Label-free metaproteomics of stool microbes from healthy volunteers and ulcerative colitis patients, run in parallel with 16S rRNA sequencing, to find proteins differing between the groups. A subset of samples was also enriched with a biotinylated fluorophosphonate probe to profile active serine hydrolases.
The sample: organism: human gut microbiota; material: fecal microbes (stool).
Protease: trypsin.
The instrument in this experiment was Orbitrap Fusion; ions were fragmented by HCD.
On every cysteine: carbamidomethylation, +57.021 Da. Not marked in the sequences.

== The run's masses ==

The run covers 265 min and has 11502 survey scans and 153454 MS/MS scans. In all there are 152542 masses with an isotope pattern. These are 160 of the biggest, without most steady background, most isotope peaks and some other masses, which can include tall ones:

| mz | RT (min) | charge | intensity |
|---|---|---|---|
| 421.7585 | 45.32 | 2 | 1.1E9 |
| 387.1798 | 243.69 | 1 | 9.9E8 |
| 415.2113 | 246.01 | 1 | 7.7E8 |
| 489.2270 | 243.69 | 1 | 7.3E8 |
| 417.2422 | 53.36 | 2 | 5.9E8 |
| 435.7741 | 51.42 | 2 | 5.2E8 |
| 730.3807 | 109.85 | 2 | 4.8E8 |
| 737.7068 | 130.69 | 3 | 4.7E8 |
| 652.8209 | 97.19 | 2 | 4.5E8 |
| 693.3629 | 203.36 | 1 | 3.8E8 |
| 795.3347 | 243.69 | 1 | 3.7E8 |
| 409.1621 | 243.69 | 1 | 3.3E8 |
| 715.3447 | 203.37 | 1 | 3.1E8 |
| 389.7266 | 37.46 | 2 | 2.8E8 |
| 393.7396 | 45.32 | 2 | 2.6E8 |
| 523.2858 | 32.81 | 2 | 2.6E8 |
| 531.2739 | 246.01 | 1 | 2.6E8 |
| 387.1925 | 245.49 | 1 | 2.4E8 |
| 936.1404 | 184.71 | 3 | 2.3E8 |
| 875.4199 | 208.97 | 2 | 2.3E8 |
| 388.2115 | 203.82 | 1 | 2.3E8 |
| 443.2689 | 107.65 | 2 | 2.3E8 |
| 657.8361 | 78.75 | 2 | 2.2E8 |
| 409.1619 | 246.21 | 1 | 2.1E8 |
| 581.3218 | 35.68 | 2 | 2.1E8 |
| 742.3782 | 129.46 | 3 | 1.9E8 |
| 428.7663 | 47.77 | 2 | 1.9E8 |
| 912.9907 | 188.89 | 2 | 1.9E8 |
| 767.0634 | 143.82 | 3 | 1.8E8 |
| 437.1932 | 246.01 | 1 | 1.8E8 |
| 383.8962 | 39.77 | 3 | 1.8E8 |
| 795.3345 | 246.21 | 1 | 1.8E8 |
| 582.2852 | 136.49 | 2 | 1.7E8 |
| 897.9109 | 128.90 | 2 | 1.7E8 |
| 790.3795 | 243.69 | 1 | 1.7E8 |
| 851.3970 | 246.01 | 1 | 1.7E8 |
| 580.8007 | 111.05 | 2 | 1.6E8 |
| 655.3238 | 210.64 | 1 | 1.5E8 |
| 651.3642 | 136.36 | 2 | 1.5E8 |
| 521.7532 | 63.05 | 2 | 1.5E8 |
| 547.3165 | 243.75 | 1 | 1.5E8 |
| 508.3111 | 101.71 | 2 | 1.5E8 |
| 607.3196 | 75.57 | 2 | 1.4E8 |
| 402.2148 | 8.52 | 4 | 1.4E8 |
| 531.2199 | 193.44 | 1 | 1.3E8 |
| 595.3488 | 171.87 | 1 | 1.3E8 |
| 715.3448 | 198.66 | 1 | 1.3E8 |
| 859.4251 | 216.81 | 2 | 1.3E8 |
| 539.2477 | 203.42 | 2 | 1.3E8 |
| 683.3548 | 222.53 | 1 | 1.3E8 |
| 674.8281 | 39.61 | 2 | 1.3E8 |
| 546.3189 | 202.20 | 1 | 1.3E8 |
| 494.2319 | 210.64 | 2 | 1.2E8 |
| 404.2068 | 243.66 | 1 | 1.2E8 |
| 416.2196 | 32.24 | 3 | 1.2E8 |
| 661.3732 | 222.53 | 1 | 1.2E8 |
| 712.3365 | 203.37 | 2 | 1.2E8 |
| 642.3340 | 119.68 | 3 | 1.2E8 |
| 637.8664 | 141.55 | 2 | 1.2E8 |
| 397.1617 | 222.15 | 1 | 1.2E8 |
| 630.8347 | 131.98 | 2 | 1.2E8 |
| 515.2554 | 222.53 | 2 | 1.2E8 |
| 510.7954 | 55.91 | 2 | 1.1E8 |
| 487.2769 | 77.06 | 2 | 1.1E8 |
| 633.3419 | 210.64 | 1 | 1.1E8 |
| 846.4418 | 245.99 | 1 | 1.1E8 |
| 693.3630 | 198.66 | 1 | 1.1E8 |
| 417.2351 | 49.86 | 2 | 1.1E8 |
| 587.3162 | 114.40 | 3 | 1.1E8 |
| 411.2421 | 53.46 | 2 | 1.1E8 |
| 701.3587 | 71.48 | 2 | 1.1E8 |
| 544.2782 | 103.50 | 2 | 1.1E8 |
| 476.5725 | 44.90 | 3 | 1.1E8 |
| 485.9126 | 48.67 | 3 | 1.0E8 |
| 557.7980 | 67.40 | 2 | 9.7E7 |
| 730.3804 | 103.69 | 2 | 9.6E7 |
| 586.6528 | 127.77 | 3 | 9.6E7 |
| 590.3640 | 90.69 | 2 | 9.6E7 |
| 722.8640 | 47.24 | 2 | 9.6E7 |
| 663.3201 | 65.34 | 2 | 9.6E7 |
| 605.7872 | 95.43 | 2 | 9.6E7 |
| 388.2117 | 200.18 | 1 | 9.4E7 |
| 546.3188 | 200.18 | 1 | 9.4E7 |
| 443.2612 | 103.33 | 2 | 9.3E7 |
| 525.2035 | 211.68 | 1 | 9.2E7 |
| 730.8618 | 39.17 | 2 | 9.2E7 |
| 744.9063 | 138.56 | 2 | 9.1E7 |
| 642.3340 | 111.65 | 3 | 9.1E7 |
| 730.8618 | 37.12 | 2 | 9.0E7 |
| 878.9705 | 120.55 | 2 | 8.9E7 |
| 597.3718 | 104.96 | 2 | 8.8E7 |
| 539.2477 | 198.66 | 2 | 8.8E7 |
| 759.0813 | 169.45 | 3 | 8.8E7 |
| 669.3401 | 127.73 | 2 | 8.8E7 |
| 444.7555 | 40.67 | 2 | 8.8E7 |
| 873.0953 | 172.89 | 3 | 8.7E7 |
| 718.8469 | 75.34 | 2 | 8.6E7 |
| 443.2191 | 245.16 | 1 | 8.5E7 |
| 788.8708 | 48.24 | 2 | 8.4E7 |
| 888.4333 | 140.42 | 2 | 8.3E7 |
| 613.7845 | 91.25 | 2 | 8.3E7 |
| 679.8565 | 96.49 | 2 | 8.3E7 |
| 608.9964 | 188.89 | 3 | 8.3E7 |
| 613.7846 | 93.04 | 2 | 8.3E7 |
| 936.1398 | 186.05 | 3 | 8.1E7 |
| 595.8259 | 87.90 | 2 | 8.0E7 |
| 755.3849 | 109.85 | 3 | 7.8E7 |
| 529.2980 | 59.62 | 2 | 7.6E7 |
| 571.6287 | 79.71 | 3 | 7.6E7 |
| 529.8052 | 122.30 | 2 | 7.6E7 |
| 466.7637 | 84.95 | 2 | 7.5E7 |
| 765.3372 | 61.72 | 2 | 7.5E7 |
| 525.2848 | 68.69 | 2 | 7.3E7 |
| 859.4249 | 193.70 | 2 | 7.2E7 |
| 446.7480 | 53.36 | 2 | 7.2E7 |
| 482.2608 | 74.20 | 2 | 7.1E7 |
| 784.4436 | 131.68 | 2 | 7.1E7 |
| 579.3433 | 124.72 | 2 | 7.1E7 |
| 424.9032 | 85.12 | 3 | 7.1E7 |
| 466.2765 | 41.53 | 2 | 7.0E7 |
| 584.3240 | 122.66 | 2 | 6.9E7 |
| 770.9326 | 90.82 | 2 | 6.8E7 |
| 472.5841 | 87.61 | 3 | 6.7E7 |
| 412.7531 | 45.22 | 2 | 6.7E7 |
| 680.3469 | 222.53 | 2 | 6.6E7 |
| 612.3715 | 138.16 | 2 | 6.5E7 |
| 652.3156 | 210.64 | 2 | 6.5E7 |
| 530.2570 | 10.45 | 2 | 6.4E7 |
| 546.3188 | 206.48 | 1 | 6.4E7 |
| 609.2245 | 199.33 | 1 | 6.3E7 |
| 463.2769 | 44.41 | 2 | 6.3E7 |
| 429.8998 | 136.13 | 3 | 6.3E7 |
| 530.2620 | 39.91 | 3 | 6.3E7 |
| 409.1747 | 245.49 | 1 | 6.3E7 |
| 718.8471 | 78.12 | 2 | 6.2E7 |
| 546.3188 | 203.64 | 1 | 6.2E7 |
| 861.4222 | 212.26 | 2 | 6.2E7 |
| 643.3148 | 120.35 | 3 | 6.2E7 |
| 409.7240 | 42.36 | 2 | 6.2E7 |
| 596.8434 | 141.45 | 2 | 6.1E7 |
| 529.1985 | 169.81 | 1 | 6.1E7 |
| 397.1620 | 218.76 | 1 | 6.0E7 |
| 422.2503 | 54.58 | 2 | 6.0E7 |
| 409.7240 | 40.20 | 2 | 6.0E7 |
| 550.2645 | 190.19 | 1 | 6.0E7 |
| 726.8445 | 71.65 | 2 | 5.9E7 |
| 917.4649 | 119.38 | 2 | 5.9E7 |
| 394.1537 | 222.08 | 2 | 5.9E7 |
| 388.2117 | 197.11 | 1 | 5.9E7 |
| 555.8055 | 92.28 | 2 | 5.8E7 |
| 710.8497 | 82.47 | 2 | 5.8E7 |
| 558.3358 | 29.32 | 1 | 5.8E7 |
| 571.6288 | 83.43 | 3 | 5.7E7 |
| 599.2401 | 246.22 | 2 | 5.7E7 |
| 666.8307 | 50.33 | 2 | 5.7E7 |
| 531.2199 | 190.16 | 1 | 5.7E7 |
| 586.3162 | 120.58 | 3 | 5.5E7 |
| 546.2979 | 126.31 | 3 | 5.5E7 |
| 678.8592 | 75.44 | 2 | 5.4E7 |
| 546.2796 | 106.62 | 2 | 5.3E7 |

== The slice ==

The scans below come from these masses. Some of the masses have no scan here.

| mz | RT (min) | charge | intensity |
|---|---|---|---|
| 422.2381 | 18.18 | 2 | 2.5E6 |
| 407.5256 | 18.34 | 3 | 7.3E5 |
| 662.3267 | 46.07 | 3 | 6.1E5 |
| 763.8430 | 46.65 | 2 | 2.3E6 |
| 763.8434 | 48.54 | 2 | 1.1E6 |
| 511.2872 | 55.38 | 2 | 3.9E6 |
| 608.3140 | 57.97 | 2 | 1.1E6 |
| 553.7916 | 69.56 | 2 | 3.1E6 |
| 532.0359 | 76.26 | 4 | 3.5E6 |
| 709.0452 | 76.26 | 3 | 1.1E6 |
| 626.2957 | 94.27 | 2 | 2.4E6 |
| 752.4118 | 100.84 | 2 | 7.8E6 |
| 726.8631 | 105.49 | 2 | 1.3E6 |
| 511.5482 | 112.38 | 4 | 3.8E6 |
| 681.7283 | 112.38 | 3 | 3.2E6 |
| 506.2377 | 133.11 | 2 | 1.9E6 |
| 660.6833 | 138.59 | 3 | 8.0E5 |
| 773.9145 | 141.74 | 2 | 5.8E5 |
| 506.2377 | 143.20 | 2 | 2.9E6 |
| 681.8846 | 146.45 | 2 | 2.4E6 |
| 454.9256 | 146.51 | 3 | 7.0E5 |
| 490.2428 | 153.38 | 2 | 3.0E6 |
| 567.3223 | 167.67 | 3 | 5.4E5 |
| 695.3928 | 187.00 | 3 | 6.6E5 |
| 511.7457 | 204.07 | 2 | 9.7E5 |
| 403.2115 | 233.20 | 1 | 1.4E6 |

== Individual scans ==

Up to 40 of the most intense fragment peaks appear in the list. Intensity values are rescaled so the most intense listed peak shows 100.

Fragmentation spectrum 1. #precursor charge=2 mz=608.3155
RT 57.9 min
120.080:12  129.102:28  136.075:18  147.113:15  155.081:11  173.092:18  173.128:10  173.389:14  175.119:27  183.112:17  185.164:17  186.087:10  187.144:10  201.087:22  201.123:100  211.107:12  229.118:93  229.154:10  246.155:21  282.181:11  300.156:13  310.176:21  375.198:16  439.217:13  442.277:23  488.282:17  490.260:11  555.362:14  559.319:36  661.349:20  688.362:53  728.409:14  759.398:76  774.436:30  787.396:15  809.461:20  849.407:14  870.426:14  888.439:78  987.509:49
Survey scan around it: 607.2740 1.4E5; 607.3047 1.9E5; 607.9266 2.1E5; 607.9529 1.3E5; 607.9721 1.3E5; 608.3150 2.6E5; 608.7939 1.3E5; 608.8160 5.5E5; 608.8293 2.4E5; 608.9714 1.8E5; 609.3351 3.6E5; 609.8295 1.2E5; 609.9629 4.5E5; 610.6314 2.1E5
Proposed peptides:
1) EVVEAEAIEAR	very high, 99%
Labelled peaks: int. EA-CO 173.092; y1 175.119; int. EA 201.087; a2 201.123; b2-H2O 211.107; b2 229.118; y2 246.155; int. VEA 300.156; b3-H2O 310.176; y3 375.198; b4-H2O 439.217; y4 488.282; y5 559.319; y6 688.362; y7 759.398; y8-H2O 870.426; y8 888.439; y9 987.509

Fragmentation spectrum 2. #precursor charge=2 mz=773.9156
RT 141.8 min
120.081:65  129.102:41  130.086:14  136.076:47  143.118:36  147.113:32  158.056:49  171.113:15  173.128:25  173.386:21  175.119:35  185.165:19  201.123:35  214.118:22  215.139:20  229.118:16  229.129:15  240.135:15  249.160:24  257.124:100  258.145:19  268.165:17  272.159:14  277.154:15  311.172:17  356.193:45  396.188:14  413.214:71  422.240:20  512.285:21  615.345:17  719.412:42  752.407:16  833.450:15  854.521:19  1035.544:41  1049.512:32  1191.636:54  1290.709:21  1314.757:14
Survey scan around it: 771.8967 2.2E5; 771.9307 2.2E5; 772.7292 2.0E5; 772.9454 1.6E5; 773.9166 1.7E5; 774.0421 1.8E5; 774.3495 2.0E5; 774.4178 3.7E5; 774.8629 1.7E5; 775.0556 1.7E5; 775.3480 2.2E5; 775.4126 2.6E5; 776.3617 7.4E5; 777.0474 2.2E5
Proposed peptides:
1) [+43.0058]-NVVGVTTNPSIFQK	high, 90%
Labelled peaks: F immonium 120.081; y1-H2O 129.102; y1-NH3 130.086; y1 147.113; b1 158.056; int. VT-CO 173.128; int. VT 201.123; a2 229.129; b2 257.124; y2-NH3 258.145; b3 356.193; b4-NH3 396.188; b4 413.214; y3 422.240; b5 512.285; y6 719.412; y7 833.450; y9 1035.544; y11 1191.636; y12 1290.709

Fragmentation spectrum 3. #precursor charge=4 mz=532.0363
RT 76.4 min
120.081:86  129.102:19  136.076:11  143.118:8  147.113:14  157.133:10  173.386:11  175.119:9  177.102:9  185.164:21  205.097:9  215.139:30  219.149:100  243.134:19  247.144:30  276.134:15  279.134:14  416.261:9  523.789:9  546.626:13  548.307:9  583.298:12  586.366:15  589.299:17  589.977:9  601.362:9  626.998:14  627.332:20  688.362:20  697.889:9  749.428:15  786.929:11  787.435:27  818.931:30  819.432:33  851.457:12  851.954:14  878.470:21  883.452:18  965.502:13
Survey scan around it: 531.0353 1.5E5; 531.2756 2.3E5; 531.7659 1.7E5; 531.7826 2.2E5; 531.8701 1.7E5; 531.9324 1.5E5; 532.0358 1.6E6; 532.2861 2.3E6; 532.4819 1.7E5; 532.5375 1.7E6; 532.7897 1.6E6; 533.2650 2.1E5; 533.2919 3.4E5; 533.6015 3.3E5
Proposed peptides:
1) FVIENEQGLHM[+15.9949]RPAGVLAK	high, 90%
Labelled peaks: F immonium 120.081; y1-H2O 129.102; y1 147.113; int. IE-CO 215.139; a2 219.149; int. IE 243.134; b2 247.144; y10^2 548.307; y16^3 589.299; y17^3 626.998; y17^3 iso1 627.332; y15-CH4SO^2 786.929; y15^2 818.931; y15^2 iso1 819.432; y16-CH4SO^2 851.457; y16-CH4SO^2 iso1 851.954; y16^2 883.452

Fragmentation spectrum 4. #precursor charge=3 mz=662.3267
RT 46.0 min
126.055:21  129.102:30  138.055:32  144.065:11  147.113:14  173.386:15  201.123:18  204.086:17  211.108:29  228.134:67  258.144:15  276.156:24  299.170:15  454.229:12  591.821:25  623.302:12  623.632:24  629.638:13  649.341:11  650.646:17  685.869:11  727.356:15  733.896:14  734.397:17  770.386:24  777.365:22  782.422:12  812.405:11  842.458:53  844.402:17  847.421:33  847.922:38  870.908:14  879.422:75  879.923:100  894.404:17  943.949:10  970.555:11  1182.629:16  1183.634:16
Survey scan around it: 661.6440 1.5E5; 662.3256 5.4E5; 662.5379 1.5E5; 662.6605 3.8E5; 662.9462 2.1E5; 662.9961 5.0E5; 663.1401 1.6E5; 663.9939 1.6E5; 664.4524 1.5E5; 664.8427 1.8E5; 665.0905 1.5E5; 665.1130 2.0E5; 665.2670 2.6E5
Proposed peptides:
1) VQAM[+15.9949]NENPDKPENIIEK	very high, 99%
Labelled peaks: y1-H2O 129.102; y1 147.113; b2-NH3 211.108; b2 228.134; y2-H2O 258.144; y2 276.156; b3 299.170; int. PENI 454.229; y10^2 591.821; y13^2 770.386; y7 842.458; y15-CH4SO^2 847.421; y15-CH4SO^2 iso1 847.922; y15-NH3^2 870.908; y15^2 879.422; y15^2 iso1 879.923; y8 970.555; y10 1182.629; y10 iso1 1183.634

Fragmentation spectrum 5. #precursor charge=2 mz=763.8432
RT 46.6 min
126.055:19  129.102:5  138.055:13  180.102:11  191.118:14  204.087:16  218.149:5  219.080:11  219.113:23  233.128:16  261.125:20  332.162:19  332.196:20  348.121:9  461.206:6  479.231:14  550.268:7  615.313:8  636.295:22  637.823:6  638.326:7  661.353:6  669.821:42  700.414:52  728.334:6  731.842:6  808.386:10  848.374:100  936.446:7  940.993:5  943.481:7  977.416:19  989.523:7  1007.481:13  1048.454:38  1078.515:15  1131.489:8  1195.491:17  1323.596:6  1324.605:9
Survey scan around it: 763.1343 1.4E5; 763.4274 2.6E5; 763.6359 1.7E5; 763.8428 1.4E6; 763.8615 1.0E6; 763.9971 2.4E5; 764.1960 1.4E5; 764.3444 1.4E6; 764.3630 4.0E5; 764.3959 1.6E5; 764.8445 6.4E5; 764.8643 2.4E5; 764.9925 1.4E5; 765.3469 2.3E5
Proposed peptides:
1) AFIM[+15.9949]AEPDGSN[+203.0794]R	moderate, 70%
2) AFIM[+15.9949]AEPDGS[+203.0794]NR	very low, 20%
Localization is not certain.
Labelled peaks (top candidate): a2 191.118; int. M[+15.9949]A 219.080; b2 219.113; int. IM[+15.9949] 261.125; int. IM[+15.9949]A 332.162; b3 332.196; int. M[+15.9949]AE 348.121; int. IM[+15.9949]AE 461.206; b4 479.231; b5 550.268; b6-CH4SO 615.313; y4 636.295; precursor-CH4SO^2 731.842; y6 848.374; y7 977.416; y8 1048.454; y9-CH4SO 1131.489; y9 1195.491

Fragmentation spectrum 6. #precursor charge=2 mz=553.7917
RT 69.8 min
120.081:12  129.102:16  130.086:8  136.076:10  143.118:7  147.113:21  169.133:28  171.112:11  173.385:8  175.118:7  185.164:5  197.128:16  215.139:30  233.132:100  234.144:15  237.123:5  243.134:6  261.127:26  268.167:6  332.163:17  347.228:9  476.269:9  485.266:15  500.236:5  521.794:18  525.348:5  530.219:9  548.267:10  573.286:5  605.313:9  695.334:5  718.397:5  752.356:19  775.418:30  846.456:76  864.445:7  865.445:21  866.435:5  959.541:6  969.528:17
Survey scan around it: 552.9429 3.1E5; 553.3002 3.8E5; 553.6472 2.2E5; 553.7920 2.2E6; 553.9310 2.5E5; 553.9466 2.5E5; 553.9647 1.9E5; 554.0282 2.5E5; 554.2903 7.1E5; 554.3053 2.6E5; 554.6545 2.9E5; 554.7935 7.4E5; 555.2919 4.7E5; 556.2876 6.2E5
Proposed peptides:
1) M[+15.9949]IAGLEEISK	very high, 99%
Labelled peaks: y1-H2O 129.102; y1-NH3 130.086; int. GL-CO 143.118; y1 147.113; int. GL 171.112; b2-CH4SO 197.128; int. LE-CO 215.139; a2 233.132; y2 234.144; int. LE 243.134; b2 261.127; b3-CH4SO 268.167; b3 332.163; y3 347.228; y4 476.269; precursor-CH4SO^2 521.794; y5 605.313; y6 718.397; y7 775.418; y8 846.456; y9 959.541

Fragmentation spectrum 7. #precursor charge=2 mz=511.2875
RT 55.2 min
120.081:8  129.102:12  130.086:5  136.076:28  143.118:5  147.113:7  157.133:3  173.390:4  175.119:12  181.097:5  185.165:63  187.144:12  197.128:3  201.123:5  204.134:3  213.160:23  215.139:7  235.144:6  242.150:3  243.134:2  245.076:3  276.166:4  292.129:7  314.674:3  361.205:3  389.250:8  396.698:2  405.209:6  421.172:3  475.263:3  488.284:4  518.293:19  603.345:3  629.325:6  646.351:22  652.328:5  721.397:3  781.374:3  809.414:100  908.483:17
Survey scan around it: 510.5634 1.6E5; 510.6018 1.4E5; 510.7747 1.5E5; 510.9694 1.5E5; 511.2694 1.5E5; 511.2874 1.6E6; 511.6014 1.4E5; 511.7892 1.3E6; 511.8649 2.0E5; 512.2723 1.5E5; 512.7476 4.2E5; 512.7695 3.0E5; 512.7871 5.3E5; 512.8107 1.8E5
Proposed peptides:
1) IVYQELTR	very high, 99%
Labelled peaks: Y immonium 136.076; y1 175.119; a2 185.165; int. LT-CO 187.144; int. LT-H2O 197.128; b2 213.160; int. LT 215.139; int. EL 243.134; y2 276.166; int. YQ 292.129; y5-H2O^2 314.674; y3 389.250; y6-NH3^2 396.698; y6^2 405.209; int. YQE 421.172; y4 518.293; y5-NH3 629.325; y5 646.351; y6 809.414; y7 908.483

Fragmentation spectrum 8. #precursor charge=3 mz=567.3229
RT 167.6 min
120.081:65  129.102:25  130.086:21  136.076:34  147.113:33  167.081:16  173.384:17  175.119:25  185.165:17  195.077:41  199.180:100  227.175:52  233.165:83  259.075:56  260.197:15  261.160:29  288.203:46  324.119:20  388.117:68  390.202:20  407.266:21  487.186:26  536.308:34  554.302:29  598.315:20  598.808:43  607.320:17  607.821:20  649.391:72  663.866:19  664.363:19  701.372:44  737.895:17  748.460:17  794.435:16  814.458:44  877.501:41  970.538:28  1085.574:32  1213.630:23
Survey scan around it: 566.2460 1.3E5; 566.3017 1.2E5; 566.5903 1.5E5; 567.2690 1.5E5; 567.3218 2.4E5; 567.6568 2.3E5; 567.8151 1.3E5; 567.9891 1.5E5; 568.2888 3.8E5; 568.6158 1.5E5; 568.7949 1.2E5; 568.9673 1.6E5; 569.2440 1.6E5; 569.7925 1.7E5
Proposed peptides:
1) ILFIQDGVIFHELR	very high, 99%
Labelled peaks: F immonium 120.081; y1 175.119; a2 199.180; b2 227.175; int. LF-CO 233.165; int. LF 261.160; y2 288.203; y4 554.302; y10-H2O^2 598.315; y10-NH3^2 598.808; y10^2 607.320; y10^2 iso1 607.821; y11^2 663.866; y11^2 iso1 664.363; y5 701.372; y6 814.458; y8 970.538; y9 1085.574; y10 1213.630

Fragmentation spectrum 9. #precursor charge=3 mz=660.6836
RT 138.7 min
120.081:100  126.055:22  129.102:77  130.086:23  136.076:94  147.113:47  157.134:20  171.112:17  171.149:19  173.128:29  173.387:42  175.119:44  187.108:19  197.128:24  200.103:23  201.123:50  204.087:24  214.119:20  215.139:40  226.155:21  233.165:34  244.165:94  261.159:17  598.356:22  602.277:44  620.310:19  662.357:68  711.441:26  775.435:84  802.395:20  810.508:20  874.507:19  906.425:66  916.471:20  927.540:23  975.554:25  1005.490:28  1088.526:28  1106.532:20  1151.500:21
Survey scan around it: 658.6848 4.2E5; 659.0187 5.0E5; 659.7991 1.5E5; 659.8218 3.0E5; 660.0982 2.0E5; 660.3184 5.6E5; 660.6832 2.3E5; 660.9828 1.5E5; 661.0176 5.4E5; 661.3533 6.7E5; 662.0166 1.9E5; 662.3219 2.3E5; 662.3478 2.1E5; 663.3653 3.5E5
Proposed peptides:
1) IKDEYGAEVTVLTM[+15.9949]GLPK	high, 90%
Labelled peaks: y1-H2O 129.102; y1-NH3 130.086; Y immonium 136.076; y1 147.113; int. GL 171.112; int. VT-CO 173.128; int. LT-H2O 197.128; int. VT 201.123; int. LT 215.139; y2-H2O 226.155; y2 244.165; y6-CH4SO 598.356; y6 662.357; y7-CH4SO 711.441; y7 775.435; y8-CH4SO 810.508; y8 874.507; b8 906.425; y9 975.554; b9 1005.490; b10-H2O 1088.526; b10 1106.532

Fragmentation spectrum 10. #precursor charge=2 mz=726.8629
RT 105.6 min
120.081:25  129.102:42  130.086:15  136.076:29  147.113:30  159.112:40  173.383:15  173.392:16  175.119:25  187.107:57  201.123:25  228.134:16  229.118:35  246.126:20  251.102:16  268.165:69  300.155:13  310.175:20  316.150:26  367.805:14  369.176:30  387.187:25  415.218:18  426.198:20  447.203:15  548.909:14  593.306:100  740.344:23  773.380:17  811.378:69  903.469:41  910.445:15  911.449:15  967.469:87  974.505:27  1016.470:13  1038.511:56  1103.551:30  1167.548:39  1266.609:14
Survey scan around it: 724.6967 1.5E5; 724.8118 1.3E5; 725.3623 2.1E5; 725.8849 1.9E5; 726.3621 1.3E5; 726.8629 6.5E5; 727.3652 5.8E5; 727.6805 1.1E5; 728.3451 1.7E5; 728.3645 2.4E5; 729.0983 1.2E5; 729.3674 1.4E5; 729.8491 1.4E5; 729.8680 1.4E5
Proposed peptides:
1) VSVEAGVAM[+15.9949]PWYK	very high, 99%
Labelled peaks: y1-H2O 129.102; y1-NH3 130.086; Y immonium 136.076; y1 147.113; a2 159.112; b2 187.107; int. VE-CO 201.123; int. AGV 228.134; int. VE 229.118; b3-H2O 268.165; int. VEA 300.155; y2 310.175; int. SVE 316.150; int. SVEA 387.187; b4 415.218; int. PWY 447.203; y4 593.306; y5 740.344; y6 811.378; y8-CH4SO 903.469; y7 910.445; y7 iso1 911.449; y8 967.469; y9-CH4SO 974.505; y9 1038.511; y10-CH4SO 1103.551; y10 1167.548; y11 1266.609

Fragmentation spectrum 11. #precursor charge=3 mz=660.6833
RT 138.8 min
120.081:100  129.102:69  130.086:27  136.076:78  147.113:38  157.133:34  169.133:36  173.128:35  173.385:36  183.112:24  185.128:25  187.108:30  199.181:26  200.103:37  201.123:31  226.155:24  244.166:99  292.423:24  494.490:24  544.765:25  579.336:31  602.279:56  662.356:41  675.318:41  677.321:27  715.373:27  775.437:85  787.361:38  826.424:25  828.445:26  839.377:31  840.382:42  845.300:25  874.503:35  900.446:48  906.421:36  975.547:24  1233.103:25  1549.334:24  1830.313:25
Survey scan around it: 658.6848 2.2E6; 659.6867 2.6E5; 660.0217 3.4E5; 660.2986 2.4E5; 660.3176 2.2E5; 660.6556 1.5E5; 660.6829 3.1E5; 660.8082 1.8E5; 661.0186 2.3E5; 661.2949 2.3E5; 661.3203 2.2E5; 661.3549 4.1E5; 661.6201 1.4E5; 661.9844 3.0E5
The same precursor as scan 9 and at about the same time. The peaks in common include that scan's b8, y1, y2, y6, y7, y8 and y9.
Proposed peptides:
1) IKDEYGAEVTVLTM[+15.9949]GLPK	high, 90%
Labelled peaks: y1-H2O 129.102; y1-NH3 130.086; Y immonium 136.076; y1 147.113; y2-H2O 226.155; y2 244.166; b10-H2O^2 544.765; y6 662.356; y7 775.437; y8 874.503; b8 906.421; y9 975.547

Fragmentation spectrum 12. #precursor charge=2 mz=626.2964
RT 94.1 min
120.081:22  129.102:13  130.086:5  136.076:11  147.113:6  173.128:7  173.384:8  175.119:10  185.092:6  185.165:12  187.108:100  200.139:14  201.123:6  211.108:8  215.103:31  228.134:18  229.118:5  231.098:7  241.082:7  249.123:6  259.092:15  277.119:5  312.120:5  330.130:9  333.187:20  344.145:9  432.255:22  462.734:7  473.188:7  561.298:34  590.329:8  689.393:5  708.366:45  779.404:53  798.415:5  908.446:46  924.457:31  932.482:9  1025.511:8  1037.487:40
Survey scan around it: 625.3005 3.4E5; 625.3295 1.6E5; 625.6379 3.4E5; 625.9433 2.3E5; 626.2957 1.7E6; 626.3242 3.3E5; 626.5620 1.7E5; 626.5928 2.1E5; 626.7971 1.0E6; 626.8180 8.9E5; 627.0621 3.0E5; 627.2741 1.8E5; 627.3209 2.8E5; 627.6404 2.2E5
Proposed peptides:
1) DVEEAFEVSAR	very high, 99%
Labelled peaks: F immonium 120.081; y1 175.119; a2 187.108; int. VE-CO 201.123; int. VE-H2O 211.108; b2 215.103; int. VE 229.118; int. EE-CO 231.098; int. EE-H2O 241.082; int. FE-CO 249.123; int. EE 259.092; int. FE 277.119; int. EEA-H2O 312.120; int. EEA 330.130; y3 333.187; b3 344.145; y4 432.255; b4 473.188; y5 561.298; y6 708.366; y7 779.404; y8 908.446; y9 1037.487

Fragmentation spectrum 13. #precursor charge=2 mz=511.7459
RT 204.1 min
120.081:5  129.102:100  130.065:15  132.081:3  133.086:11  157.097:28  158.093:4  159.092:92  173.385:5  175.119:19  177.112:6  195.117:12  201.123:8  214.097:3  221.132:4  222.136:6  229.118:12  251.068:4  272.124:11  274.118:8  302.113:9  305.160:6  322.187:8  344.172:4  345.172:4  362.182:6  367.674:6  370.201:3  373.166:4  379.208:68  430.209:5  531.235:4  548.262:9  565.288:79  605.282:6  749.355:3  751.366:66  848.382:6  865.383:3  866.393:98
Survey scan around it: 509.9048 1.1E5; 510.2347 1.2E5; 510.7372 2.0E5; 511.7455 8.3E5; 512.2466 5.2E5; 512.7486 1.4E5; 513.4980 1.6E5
Proposed peptides:
1) [+43.0058]-IDWWGFR	high, 90%
Labelled peaks: F immonium 120.081; a1 129.102; b1 157.097; y1-NH3 158.093; W immonium 159.092; y1 175.119; b2 272.124; int. DW-CO 274.118; int. DW 302.113; y2-NH3 305.160; y2 322.187; int. WW-CO 345.172; y3-NH3 362.182; y5-NH3^2 367.674; int. WW 373.166; y3 379.208; a3 430.209; y4-NH3 548.262; y4 565.288; y5 751.366; y6 866.393

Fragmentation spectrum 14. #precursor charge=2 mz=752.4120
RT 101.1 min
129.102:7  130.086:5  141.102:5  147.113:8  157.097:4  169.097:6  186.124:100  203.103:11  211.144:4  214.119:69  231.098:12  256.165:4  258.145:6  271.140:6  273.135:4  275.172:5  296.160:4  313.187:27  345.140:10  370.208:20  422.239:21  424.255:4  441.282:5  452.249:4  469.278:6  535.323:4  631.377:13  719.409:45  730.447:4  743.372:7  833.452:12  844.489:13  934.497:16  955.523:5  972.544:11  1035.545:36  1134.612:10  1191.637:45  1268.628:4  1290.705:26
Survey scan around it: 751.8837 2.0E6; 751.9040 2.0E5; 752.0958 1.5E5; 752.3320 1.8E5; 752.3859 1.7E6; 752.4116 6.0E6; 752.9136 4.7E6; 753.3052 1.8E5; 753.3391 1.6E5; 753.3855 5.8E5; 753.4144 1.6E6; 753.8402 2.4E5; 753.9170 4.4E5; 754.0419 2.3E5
Compared with scan 2, this peptide measures about 43.01 Da lighter. The peaks in common include that scan's y1, y3, y6, y7, y9, y11 and y12. Moved by the same mass: scan 2's b2 to 214.119, b3 to 313.187, b4 to 370.208, b5 to 469.278.
Proposed peptides:
1) NVVGVTTNPSIFQK	very high, 99%
Labelled peaks: y1-H2O 129.102; y1-NH3 130.086; y1 147.113; int. VG 157.097; a2 186.124; int. TT 203.103; b2 214.119; int. VVG 256.165; y2-NH3 258.145; y2 275.172; b3-NH3 296.160; b3 313.187; b4 370.208; y3 422.239; a5 441.282; b5-NH3 452.249; b5 469.278; y4 535.323; y6 719.409; y7 833.452; y8 934.497; y9 1035.545; y10 1134.612; y11 1191.637; y12 1290.705

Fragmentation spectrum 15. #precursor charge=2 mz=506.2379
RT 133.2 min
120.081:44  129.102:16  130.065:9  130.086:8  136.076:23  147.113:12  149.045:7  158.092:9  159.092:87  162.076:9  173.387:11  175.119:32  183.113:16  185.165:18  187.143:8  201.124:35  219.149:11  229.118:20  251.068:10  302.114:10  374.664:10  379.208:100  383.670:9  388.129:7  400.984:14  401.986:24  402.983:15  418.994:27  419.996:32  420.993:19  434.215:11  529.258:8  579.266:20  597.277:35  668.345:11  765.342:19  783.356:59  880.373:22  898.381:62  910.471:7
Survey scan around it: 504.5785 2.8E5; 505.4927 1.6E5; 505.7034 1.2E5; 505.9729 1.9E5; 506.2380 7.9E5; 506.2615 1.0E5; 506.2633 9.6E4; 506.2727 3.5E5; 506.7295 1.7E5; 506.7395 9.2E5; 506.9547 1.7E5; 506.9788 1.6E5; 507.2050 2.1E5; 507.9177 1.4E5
Proposed peptides:
1) IDWW[+31.9898]GFR	high, 90%
Labelled peaks: F immonium 120.081; y1-NH3 158.092; W immonium 159.092; y1 175.119; a2 201.124; b2 229.118; int. DW 302.114; y3 379.208; y5-NH3^2 383.670; y4-H2O 579.266; y4 597.277; y5 783.356; y6-H2O 880.373; y6 898.381

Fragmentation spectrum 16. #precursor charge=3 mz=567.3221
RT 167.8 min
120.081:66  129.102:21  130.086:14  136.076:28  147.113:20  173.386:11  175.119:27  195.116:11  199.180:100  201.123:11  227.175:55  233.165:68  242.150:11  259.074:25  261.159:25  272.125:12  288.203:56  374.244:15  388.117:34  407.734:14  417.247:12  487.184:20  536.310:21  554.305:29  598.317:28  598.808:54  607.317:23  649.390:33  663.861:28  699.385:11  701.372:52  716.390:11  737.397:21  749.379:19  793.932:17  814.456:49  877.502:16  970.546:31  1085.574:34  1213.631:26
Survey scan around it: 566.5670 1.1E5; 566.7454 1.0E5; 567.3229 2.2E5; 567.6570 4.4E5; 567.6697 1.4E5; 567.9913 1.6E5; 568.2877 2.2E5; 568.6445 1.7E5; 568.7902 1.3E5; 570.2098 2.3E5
The same precursor as scan 8 and at about the same time. Shared peaks include that scan's y4, y5, y6, y8, y9, y10, y10^2 and y11^2.
Proposed peptides:
1) ILFIQDGVIFHELR	very high, 99%
Labelled peaks: F immonium 120.081; y1 175.119; a2 199.180; b2 227.175; int. LF-CO 233.165; int. IQ 242.150; int. LF 261.159; int. DGV 272.125; y2 288.203; b3 374.244; y6^2 407.734; y3 417.247; y4 554.305; y10-H2O^2 598.317; y10-NH3^2 598.808; y10^2 607.317; y11^2 663.861; y5 701.372; y12^2 737.397; y13^2 793.932; y6 814.456; y8 970.546; y9 1085.574; y10 1213.631

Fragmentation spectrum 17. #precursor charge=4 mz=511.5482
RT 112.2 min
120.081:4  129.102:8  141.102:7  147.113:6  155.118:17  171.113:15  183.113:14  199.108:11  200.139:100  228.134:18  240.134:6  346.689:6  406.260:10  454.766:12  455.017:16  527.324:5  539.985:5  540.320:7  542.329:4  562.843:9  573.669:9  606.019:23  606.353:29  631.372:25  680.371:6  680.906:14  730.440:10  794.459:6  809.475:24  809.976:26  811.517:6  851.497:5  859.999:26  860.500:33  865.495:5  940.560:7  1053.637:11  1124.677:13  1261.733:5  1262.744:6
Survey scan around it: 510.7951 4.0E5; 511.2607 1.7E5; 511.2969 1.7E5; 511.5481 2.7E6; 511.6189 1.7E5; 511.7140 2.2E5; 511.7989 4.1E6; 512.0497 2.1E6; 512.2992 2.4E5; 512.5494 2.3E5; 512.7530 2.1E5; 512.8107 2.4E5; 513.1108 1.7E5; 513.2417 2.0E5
Proposed peptides:
1) NIPTGTVVHAIELRPLGGAK	very high, 99%
Labelled peaks: y1-H2O 129.102; y1 147.113; int. LG 171.113; int. PT 199.108; a2 200.139; b2 228.134; y8^2 406.260; y18^4 454.766; y18^4 iso1 455.017; y10^2 527.324; y16^3 539.985; y16^3 iso1 540.320; y6 542.329; y11^2 562.843; y17^3 573.669; y18^3 606.019; y18^3 iso1 606.353; y12^2 631.372; y13^2 680.906; y14^2 730.440; y16^2 809.475; y16^2 iso1 809.976; y8 811.517; y17^2 859.999; y17^2 iso1 860.500; y9 940.560; y10 1053.637; y11 1124.677; y12 1261.733; y12 iso1 1262.744

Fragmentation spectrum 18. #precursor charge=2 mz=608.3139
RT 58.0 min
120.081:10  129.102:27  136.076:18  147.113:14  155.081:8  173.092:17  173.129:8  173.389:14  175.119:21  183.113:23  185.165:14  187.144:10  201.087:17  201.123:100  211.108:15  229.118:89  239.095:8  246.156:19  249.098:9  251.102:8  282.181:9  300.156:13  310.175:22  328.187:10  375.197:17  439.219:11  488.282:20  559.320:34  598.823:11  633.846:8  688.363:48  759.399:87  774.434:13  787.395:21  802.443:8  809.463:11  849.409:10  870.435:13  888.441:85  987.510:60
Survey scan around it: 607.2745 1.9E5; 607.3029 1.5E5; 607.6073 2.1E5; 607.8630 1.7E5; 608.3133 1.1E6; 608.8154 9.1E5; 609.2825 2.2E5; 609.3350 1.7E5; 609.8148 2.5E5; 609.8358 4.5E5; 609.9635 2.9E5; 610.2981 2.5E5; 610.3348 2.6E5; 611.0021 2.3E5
Same precursor as scan 1 and at about the same time. The peaks in common include scan 1's y2, y3, y4, y5, y6, y7, y8 and y9.
Proposed peptides:
1) EVVEAEAIEAR	very high, 99%
Labelled peaks: int. EA-CO 173.092; y1 175.119; int. EA 201.087; a2 201.123; b2-H2O 211.108; b2 229.118; y2 246.156; int. VEA 300.156; b3-H2O 310.175; b3 328.187; y3 375.197; b4-H2O 439.219; y4 488.282; y5 559.320; y6 688.363; y7 759.399; y8-H2O 870.435; y8 888.441; y9 987.510

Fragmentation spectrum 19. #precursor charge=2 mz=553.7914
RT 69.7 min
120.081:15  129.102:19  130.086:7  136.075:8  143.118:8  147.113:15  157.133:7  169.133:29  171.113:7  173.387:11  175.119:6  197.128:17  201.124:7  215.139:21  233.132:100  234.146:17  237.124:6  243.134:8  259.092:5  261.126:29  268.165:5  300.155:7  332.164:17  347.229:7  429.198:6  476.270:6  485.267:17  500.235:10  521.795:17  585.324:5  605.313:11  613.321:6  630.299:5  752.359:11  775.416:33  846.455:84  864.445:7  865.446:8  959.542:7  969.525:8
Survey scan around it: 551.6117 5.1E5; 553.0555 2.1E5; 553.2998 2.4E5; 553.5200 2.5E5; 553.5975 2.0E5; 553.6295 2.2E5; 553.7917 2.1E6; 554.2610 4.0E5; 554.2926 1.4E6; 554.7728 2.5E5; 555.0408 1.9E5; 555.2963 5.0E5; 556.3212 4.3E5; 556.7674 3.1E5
Same precursor as scan 6 and at about the same time. Recurring here: scan 6's y1, y2, y3, y4, y5, y7, y8 and y9.
Proposed peptides:
1) M[+15.9949]IAGLEEISK	very high, 99%
Labelled peaks: y1-H2O 129.102; y1-NH3 130.086; int. GL-CO 143.118; y1 147.113; int. GL 171.113; b2-CH4SO 197.128; int. IS 201.124; int. LE-CO 215.139; a2 233.132; y2 234.146; int. LE 243.134; int. EE 259.092; b2 261.126; b3-CH4SO 268.165; int. GLE 300.155; b3 332.164; y3 347.229; int. GLEE 429.198; y4 476.270; precursor-CH4SO^2 521.795; y5 605.313; y7 775.416; y8 846.455; y9 959.542

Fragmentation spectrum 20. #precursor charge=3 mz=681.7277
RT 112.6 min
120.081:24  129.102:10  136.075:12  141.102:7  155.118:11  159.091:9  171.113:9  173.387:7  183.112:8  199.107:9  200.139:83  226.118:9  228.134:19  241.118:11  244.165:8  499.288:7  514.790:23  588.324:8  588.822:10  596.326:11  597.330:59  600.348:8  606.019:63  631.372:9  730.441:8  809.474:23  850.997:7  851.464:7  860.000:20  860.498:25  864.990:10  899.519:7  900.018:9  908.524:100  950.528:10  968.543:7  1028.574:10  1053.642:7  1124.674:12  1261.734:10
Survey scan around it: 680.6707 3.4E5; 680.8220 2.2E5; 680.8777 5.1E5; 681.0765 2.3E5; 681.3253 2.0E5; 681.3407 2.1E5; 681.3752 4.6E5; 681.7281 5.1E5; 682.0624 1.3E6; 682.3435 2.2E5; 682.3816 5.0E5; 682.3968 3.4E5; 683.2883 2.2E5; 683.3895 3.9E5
The same neutral mass as scan 17, at another charge and at about the same time. Shared peaks include that scan's y10, y11, y12, y12^2, y14^2, y16^2, y17^2 and y18^3.
Proposed peptides:
1) NIPTGTVVHAIELRPLGGAK	high, 90%
Labelled peaks: y1-H2O 129.102; int. LG 171.113; int. PT 199.107; a2 200.139; b2 228.134; y18^3 606.019; y12^2 631.372; y14^2 730.441; y16^2 809.474; y17-H2O^2 850.997; y17^2 860.000; y17^2 iso1 860.498; y18-H2O^2 899.519; y18-NH3^2 900.018; y18^2 908.524; y10 1053.642; y11 1124.674; y12 1261.734

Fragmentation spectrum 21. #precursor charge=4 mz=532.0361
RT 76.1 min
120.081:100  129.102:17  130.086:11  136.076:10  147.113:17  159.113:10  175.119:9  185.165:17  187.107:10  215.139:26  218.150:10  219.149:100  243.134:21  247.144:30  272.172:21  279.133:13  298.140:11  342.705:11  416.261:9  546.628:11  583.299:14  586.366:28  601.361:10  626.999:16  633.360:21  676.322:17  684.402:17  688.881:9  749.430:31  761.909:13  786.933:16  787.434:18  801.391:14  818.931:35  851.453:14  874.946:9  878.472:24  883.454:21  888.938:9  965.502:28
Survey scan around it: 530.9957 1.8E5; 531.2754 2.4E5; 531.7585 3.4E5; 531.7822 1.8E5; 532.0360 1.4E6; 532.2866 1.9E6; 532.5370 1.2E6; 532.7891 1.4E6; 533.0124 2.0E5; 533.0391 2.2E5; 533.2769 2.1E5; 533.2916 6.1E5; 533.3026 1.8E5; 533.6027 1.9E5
Same precursor as scan 3 and at about the same time. Recurring here: that scan's b2, y1, y15^2, y16^2 and y17^3.
Proposed peptides:
1) FVIENEQGLHM[+15.9949]RPAGVLAK	high, 90%
Labelled peaks: F immonium 120.081; y1-H2O 129.102; y1-NH3 130.086; y1 147.113; int. IE-CO 215.139; y2 218.150; a2 219.149; int. IE 243.134; b2 247.144; y12-CH4SO^2 601.361; y17^3 626.999; y12^2 633.360; y13-NH3^2 688.881; y14^2 761.909; y15-CH4SO^2 786.933; y15-CH4SO^2 iso1 787.434; y15^2 818.931; y16-CH4SO^2 851.453; y16-NH3^2 874.946; y16^2 883.454; b16-H2O^2 888.938

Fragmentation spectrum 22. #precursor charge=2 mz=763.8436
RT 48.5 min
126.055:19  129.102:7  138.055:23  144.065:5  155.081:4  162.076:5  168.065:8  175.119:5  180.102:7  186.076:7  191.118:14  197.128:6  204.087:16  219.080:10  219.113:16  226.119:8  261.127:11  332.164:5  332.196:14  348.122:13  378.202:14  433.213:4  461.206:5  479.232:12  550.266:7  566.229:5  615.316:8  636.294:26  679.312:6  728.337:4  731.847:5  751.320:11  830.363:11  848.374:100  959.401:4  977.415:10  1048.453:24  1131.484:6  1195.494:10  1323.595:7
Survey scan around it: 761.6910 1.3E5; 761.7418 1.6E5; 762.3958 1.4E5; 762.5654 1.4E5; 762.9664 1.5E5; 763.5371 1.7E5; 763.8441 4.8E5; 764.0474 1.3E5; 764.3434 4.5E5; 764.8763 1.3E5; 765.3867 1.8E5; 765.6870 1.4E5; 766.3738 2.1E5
Proposed peptides:
1) AFIM[+15.9949]AEPDGSN[+203.0794]R	moderate, 70%
2) AFIM[+15.9949]AEPDGS[+203.0794]NR	very low, 20%
Localization is not certain.
Labelled peaks (top candidate): y1 175.119; a2 191.118; int. M[+15.9949]A 219.080; b2 219.113; int. IM[+15.9949] 261.127; int. IM[+15.9949]A 332.164; b3 332.196; int. M[+15.9949]AE 348.122; int. IM[+15.9949]AE 461.206; b4 479.232; b5 550.266; b6-CH4SO 615.316; y4 636.294; b6 679.312; precursor-CH4SO^2 731.847; y5 751.320; y6-H2O 830.363; y6 848.374; y7-H2O 959.401; y7 977.415; y8 1048.453; y9-CH4SO 1131.484; y9 1195.494

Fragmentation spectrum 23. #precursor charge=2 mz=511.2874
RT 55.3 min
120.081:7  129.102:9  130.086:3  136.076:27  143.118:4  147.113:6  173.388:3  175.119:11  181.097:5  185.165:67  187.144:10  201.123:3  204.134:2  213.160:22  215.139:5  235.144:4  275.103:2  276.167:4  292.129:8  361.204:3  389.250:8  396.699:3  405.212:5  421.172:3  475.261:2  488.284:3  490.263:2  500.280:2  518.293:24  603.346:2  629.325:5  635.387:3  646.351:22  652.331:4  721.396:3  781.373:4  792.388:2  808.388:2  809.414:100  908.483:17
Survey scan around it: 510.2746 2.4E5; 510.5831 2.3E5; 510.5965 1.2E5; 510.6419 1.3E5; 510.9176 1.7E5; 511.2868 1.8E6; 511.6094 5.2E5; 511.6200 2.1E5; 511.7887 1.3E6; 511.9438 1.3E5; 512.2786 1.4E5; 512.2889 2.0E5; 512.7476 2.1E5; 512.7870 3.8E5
Same precursor as scan 7 and at about the same time. The peaks in common include scan 7's y1, y2, y3, y4, y5, y6, y6^2 and y7.
Proposed peptides:
1) IVYQELTR	very high, 99%
Labelled peaks: Y immonium 136.076; y1 175.119; a2 185.165; int. LT-CO 187.144; b2 213.160; int. LT 215.139; y2 276.167; int. YQ 292.129; y3 389.250; y6-NH3^2 396.699; y6^2 405.212; int. YQE 421.172; y4-H2O 500.280; y4 518.293; y5-NH3 629.325; y5 646.351; y6-NH3 792.388; y6 809.414; y7 908.483

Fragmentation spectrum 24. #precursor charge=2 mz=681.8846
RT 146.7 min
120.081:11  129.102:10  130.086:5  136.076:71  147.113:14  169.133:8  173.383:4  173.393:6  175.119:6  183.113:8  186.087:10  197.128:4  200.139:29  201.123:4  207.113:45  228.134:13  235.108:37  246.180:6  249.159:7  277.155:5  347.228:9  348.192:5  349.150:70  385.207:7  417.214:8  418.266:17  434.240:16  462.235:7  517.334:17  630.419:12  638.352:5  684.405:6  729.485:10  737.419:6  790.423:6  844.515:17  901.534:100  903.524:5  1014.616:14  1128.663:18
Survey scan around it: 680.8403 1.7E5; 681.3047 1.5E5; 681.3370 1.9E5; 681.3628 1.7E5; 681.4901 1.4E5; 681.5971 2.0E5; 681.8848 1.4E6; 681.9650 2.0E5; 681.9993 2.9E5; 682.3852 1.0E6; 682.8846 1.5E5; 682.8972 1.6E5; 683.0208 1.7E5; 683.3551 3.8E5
Proposed peptides:
1) YANIGDVIVATVK	very high, 99%
Labelled peaks: y1-H2O 129.102; y1-NH3 130.086; Y immonium 136.076; y1 147.113; int. TV-H2O 183.113; int. AN 186.087; int. NI-CO 200.139; int. TV 201.123; a2 207.113; int. NI 228.134; b2 235.108; y2 246.180; y3 347.228; b3 349.150; int. IGDV 385.207; y4 418.266; a4 434.240; b4 462.235; y5 517.334; y6 630.419; y7 729.485; y8 844.515; y9 901.534; y10 1014.616; y11 1128.663

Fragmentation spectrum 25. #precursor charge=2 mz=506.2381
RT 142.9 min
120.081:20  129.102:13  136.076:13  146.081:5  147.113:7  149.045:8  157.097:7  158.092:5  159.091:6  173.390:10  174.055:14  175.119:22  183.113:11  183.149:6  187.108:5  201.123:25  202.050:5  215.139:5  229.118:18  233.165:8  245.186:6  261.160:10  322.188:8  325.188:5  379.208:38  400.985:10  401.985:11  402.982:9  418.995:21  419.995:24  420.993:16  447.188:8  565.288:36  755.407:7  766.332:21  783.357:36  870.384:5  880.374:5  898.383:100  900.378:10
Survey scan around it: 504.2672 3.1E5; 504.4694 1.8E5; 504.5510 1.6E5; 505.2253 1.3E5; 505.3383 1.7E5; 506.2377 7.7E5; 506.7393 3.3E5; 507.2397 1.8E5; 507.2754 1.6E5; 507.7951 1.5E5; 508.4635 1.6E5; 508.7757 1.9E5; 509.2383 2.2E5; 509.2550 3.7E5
Same precursor as scan 15, but 10 min later. A modification may sit on another residue here, which would move the fragments between the two sites. Shared peaks include that scan's b2, y1, y3, y5 and y6.
Proposed peptides:
1) IDW[+31.9898]WGFR	high, 90%
Labelled peaks: F immonium 120.081; y1-NH3 158.092; W immonium 159.091; y1 175.119; a2 201.123; b2 229.118; y2 322.188; y3 379.208; b3 447.188; y4 565.288; y5-NH3 766.332; y5 783.357; y6-H2O 880.374; y6 898.383

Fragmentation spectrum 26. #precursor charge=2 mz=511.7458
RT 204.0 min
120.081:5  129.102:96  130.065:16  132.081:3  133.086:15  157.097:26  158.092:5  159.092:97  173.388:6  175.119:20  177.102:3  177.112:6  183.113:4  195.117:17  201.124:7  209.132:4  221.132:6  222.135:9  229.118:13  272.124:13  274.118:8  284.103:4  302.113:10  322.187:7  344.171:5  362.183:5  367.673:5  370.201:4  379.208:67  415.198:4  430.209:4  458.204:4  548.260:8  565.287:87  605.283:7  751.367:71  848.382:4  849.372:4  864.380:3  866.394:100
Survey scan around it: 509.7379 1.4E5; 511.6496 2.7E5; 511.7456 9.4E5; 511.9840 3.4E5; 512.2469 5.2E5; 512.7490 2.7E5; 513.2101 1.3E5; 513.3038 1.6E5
Same precursor as scan 13 and at about the same time. Recurring here: that scan's b1, b2, y1, y2, y3, y4, y5 and y6.
Proposed peptides:
1) [+43.0058]-IDWWGFR	high, 85%
2) anything else	very low, 15%
Labelled peaks: F immonium 120.081; a1 129.102; b1 157.097; y1-NH3 158.092; W immonium 159.092; y1 175.119; b2 272.124; int. DW-CO 274.118; int. DW 302.113; y2 322.187; y3-NH3 362.183; y5-NH3^2 367.673; y3 379.208; a3 430.209; b3 458.204; y4-NH3 548.260; y4 565.287; y5 751.367; y6-NH3 849.372; y6 866.394

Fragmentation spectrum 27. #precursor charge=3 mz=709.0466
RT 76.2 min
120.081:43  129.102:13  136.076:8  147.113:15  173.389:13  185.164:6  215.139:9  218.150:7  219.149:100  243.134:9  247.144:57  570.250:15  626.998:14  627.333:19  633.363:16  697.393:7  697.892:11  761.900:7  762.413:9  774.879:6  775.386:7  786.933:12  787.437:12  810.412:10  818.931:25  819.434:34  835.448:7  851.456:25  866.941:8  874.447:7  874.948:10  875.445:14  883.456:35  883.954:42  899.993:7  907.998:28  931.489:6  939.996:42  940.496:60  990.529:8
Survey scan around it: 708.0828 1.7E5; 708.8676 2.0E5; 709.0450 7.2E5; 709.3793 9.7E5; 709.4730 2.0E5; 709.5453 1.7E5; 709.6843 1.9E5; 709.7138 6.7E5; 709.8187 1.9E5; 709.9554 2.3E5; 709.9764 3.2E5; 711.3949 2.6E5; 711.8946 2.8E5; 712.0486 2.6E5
Same neutral mass as scan 3, in a different charge state and at about the same time. Shared peaks include scan 3's b2, y1, y15^2, y16^2 and y17^3.
Proposed peptides:
1) FVIENEQGLHM[+15.9949]RPAGVLAK	high, 90%
Labelled peaks: F immonium 120.081; y1-H2O 129.102; y1 147.113; int. IE-CO 215.139; y2 218.150; a2 219.149; int. IE 243.134; b2 247.144; y17^3 626.998; y17^3 iso1 627.333; y12^2 633.363; y13^2 697.393; y13^2 iso1 697.892; y14^2 761.900; b13-H2O^2 775.386; y15-CH4SO^2 786.933; y15-CH4SO^2 iso1 787.437; y15-NH3^2 810.412; y15^2 818.931; y15^2 iso1 819.434; y16-CH4SO^2 851.456; y16-H2O^2 874.447; y16-NH3^2 874.948; y16-NH3^2 iso1 875.445; y16^2 883.456; y16^2 iso1 883.954; y17-CH4SO^2 907.998; y17-NH3^2 931.489; y17^2 939.996; y17^2 iso1 940.496

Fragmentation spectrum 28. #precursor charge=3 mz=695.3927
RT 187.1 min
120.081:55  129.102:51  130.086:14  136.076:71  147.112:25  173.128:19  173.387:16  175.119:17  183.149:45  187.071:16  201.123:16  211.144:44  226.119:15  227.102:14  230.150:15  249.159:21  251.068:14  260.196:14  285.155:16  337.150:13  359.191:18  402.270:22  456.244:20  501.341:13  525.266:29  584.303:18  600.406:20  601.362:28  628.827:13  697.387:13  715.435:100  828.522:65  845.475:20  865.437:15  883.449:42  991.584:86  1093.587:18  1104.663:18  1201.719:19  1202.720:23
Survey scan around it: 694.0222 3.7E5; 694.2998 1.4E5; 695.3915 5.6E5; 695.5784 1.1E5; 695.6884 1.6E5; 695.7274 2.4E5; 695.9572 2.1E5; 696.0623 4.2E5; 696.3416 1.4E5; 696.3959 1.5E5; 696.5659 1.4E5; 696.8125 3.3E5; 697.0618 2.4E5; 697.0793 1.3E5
Proposed peptides:
1) TKEPGALGEPLYLDVVAALK	very high, 99%
Labelled peaks: y1-H2O 129.102; y1-NH3 130.086; Y immonium 136.076; y1 147.112; int. PL-CO 183.149; int. GE 187.071; int. PL 211.144; int. PGA 226.119; int. EP 227.102; b2 230.150; y2 260.196; b3 359.191; y4 402.270; b4 456.244; y5 501.341; int. PGALGE 525.266; b6 584.303; y6 600.406; y11^2 601.362; b12^2 628.827; b7 697.387; y7 715.435; y8 828.522; b9-H2O 865.437; b9 883.449; y9 991.584; b11 1093.587; y10 1104.663; y11 1201.719; y11 iso1 1202.720

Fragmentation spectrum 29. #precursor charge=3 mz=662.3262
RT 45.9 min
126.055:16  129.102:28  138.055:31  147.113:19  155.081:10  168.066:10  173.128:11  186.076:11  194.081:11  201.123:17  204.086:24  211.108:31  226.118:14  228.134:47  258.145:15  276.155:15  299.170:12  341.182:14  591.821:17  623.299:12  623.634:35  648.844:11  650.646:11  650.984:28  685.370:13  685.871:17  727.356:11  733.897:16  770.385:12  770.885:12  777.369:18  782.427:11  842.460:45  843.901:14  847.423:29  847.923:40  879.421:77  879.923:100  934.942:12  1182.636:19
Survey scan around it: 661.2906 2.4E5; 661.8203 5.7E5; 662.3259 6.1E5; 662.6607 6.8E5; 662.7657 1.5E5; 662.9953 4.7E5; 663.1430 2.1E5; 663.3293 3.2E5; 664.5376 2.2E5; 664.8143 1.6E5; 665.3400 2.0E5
The same precursor as scan 4 and at about the same time. The peaks in common include that scan's b3, y1, y2, y7, y10, y10^2, y13^2 and y15^2.
Proposed peptides:
1) VQAM[+15.9949]NENPDKPENIIEK	very high, 99%
Labelled peaks: y1-H2O 129.102; y1 147.113; b2-NH3 211.108; b2 228.134; y2-H2O 258.145; y2 276.155; b3 299.170; int. PDK 341.182; y10^2 591.821; y11^2 648.844; y13^2 770.385; y13^2 iso1 770.885; y7 842.460; y14^2 843.901; y15-CH4SO^2 847.423; y15-CH4SO^2 iso1 847.923; y15^2 879.421; y15^2 iso1 879.923; y16-NH3^2 934.942; y10 1182.636

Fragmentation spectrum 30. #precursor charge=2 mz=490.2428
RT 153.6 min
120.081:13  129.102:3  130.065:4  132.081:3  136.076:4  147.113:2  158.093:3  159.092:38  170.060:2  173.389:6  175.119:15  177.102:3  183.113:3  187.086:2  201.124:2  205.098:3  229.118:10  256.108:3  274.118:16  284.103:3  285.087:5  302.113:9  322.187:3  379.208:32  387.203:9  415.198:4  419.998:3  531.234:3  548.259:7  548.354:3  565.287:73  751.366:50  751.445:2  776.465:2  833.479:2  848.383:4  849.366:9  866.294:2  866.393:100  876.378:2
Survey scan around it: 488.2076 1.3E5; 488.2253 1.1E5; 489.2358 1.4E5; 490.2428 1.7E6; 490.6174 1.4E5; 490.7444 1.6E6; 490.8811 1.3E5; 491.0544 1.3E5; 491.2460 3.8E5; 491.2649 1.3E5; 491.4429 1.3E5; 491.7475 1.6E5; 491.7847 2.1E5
Relative to scan 15, this peptide measures about 31.99 Da lighter. Recurring here: scan 15's b2, y1 and y3. Shifted by that mass: that scan's y4 to 565.287, y5 to 751.366, y6 to 866.393.
Proposed peptides:
1) IDWWGFR	very high, 99%
Labelled peaks: F immonium 120.081; y1-NH3 158.093; W immonium 159.092; y1 175.119; int. GF-CO 177.102; a2 201.124; int. GF 205.098; b2 229.118; int. DW-CO 274.118; int. DW 302.113; y2 322.187; y3 379.208; a3 387.203; b3 415.198; y4-NH3 548.259; y4 565.287; y5 751.366; y6-H2O 848.383; y6-NH3 849.366; y6 866.393

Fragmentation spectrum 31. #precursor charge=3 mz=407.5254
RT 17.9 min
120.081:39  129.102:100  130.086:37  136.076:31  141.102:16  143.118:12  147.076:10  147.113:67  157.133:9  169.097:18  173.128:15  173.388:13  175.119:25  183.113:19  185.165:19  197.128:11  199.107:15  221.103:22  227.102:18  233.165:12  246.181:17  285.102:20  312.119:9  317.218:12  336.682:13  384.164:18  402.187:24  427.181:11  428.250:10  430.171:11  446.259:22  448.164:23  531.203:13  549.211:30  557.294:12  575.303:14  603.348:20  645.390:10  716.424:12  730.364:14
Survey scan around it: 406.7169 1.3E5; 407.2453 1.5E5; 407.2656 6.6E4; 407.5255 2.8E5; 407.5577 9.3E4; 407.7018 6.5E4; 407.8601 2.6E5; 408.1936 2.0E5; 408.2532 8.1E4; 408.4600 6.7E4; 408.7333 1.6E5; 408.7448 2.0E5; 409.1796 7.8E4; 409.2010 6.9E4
Proposed peptides: no peptide assigned

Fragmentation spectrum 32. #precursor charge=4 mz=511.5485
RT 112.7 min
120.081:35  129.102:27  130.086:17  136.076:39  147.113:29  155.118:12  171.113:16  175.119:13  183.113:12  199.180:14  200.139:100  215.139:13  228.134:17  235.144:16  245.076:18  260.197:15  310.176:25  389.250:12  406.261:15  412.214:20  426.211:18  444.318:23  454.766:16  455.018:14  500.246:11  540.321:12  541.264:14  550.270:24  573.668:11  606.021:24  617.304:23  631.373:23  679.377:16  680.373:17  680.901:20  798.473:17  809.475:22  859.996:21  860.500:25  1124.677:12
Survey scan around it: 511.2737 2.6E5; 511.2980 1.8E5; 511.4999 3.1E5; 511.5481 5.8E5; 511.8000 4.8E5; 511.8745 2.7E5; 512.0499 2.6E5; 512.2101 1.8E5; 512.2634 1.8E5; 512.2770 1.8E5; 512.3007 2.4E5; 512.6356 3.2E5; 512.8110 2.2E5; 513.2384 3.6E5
The same precursor as scan 17 and at about the same time. Shared peaks include scan 17's y11, y12^2, y13^2, y16^2, y17^2, y17^3, y18^3 and y18^4.
Proposed peptides:
1) NIPTGTVVHAIELRPLGGAK	high, 90%
Labelled peaks: y1-H2O 129.102; y1-NH3 130.086; y1 147.113; a2 200.139; b2 228.134; y8^2 406.261; y18^4 454.766; y18^4 iso1 455.018; y17^3 573.668; y18^3 606.021; y12^2 631.373; y13^2 680.901; y16^2 809.475; y17^2 859.996; y17^2 iso1 860.500; y11 1124.677

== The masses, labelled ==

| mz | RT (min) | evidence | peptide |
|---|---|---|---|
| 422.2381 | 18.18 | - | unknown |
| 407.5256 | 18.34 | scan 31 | unknown |
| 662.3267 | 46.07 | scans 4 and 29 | VQAM[+15.9949]NENPDKPENIIEK |
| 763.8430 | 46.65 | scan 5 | AFIM[+15.9949]AEPDGSN[+203.0794]R (site uncertain) |
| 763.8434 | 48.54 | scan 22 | AFIM[+15.9949]AEPDGSN[+203.0794]R (site uncertain) |
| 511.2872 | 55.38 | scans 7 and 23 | IVYQELTR |
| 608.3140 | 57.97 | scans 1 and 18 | EVVEAEAIEAR |
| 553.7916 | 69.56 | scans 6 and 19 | M[+15.9949]IAGLEEISK |
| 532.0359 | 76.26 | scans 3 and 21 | FVIENEQGLHM[+15.9949]RPAGVLAK |
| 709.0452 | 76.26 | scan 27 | FVIENEQGLHM[+15.9949]RPAGVLAK |
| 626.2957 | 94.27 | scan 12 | DVEEAFEVSAR |
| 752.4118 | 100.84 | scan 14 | NVVGVTTNPSIFQK |
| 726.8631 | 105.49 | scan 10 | VSVEAGVAM[+15.9949]PWYK |
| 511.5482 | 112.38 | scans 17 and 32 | NIPTGTVVHAIELRPLGGAK |
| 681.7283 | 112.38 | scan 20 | NIPTGTVVHAIELRPLGGAK |
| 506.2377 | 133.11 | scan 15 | IDWW[+31.9898]GFR |
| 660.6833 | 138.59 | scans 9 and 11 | IKDEYGAEVTVLTM[+15.9949]GLPK |
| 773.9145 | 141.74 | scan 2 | [+43.0058]-NVVGVTTNPSIFQK |
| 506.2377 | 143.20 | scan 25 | IDW[+31.9898]WGFR |
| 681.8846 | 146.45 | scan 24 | YANIGDVIVATVK |
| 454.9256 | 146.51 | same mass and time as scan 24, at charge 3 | YANIGDVIVATVK |
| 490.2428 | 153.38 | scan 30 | IDWWGFR |
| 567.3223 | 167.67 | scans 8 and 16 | ILFIQDGVIFHELR |
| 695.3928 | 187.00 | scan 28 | TKEPGALGEPLYLDVVAALK |
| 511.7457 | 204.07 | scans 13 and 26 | [+43.0058]-IDWWGFR |
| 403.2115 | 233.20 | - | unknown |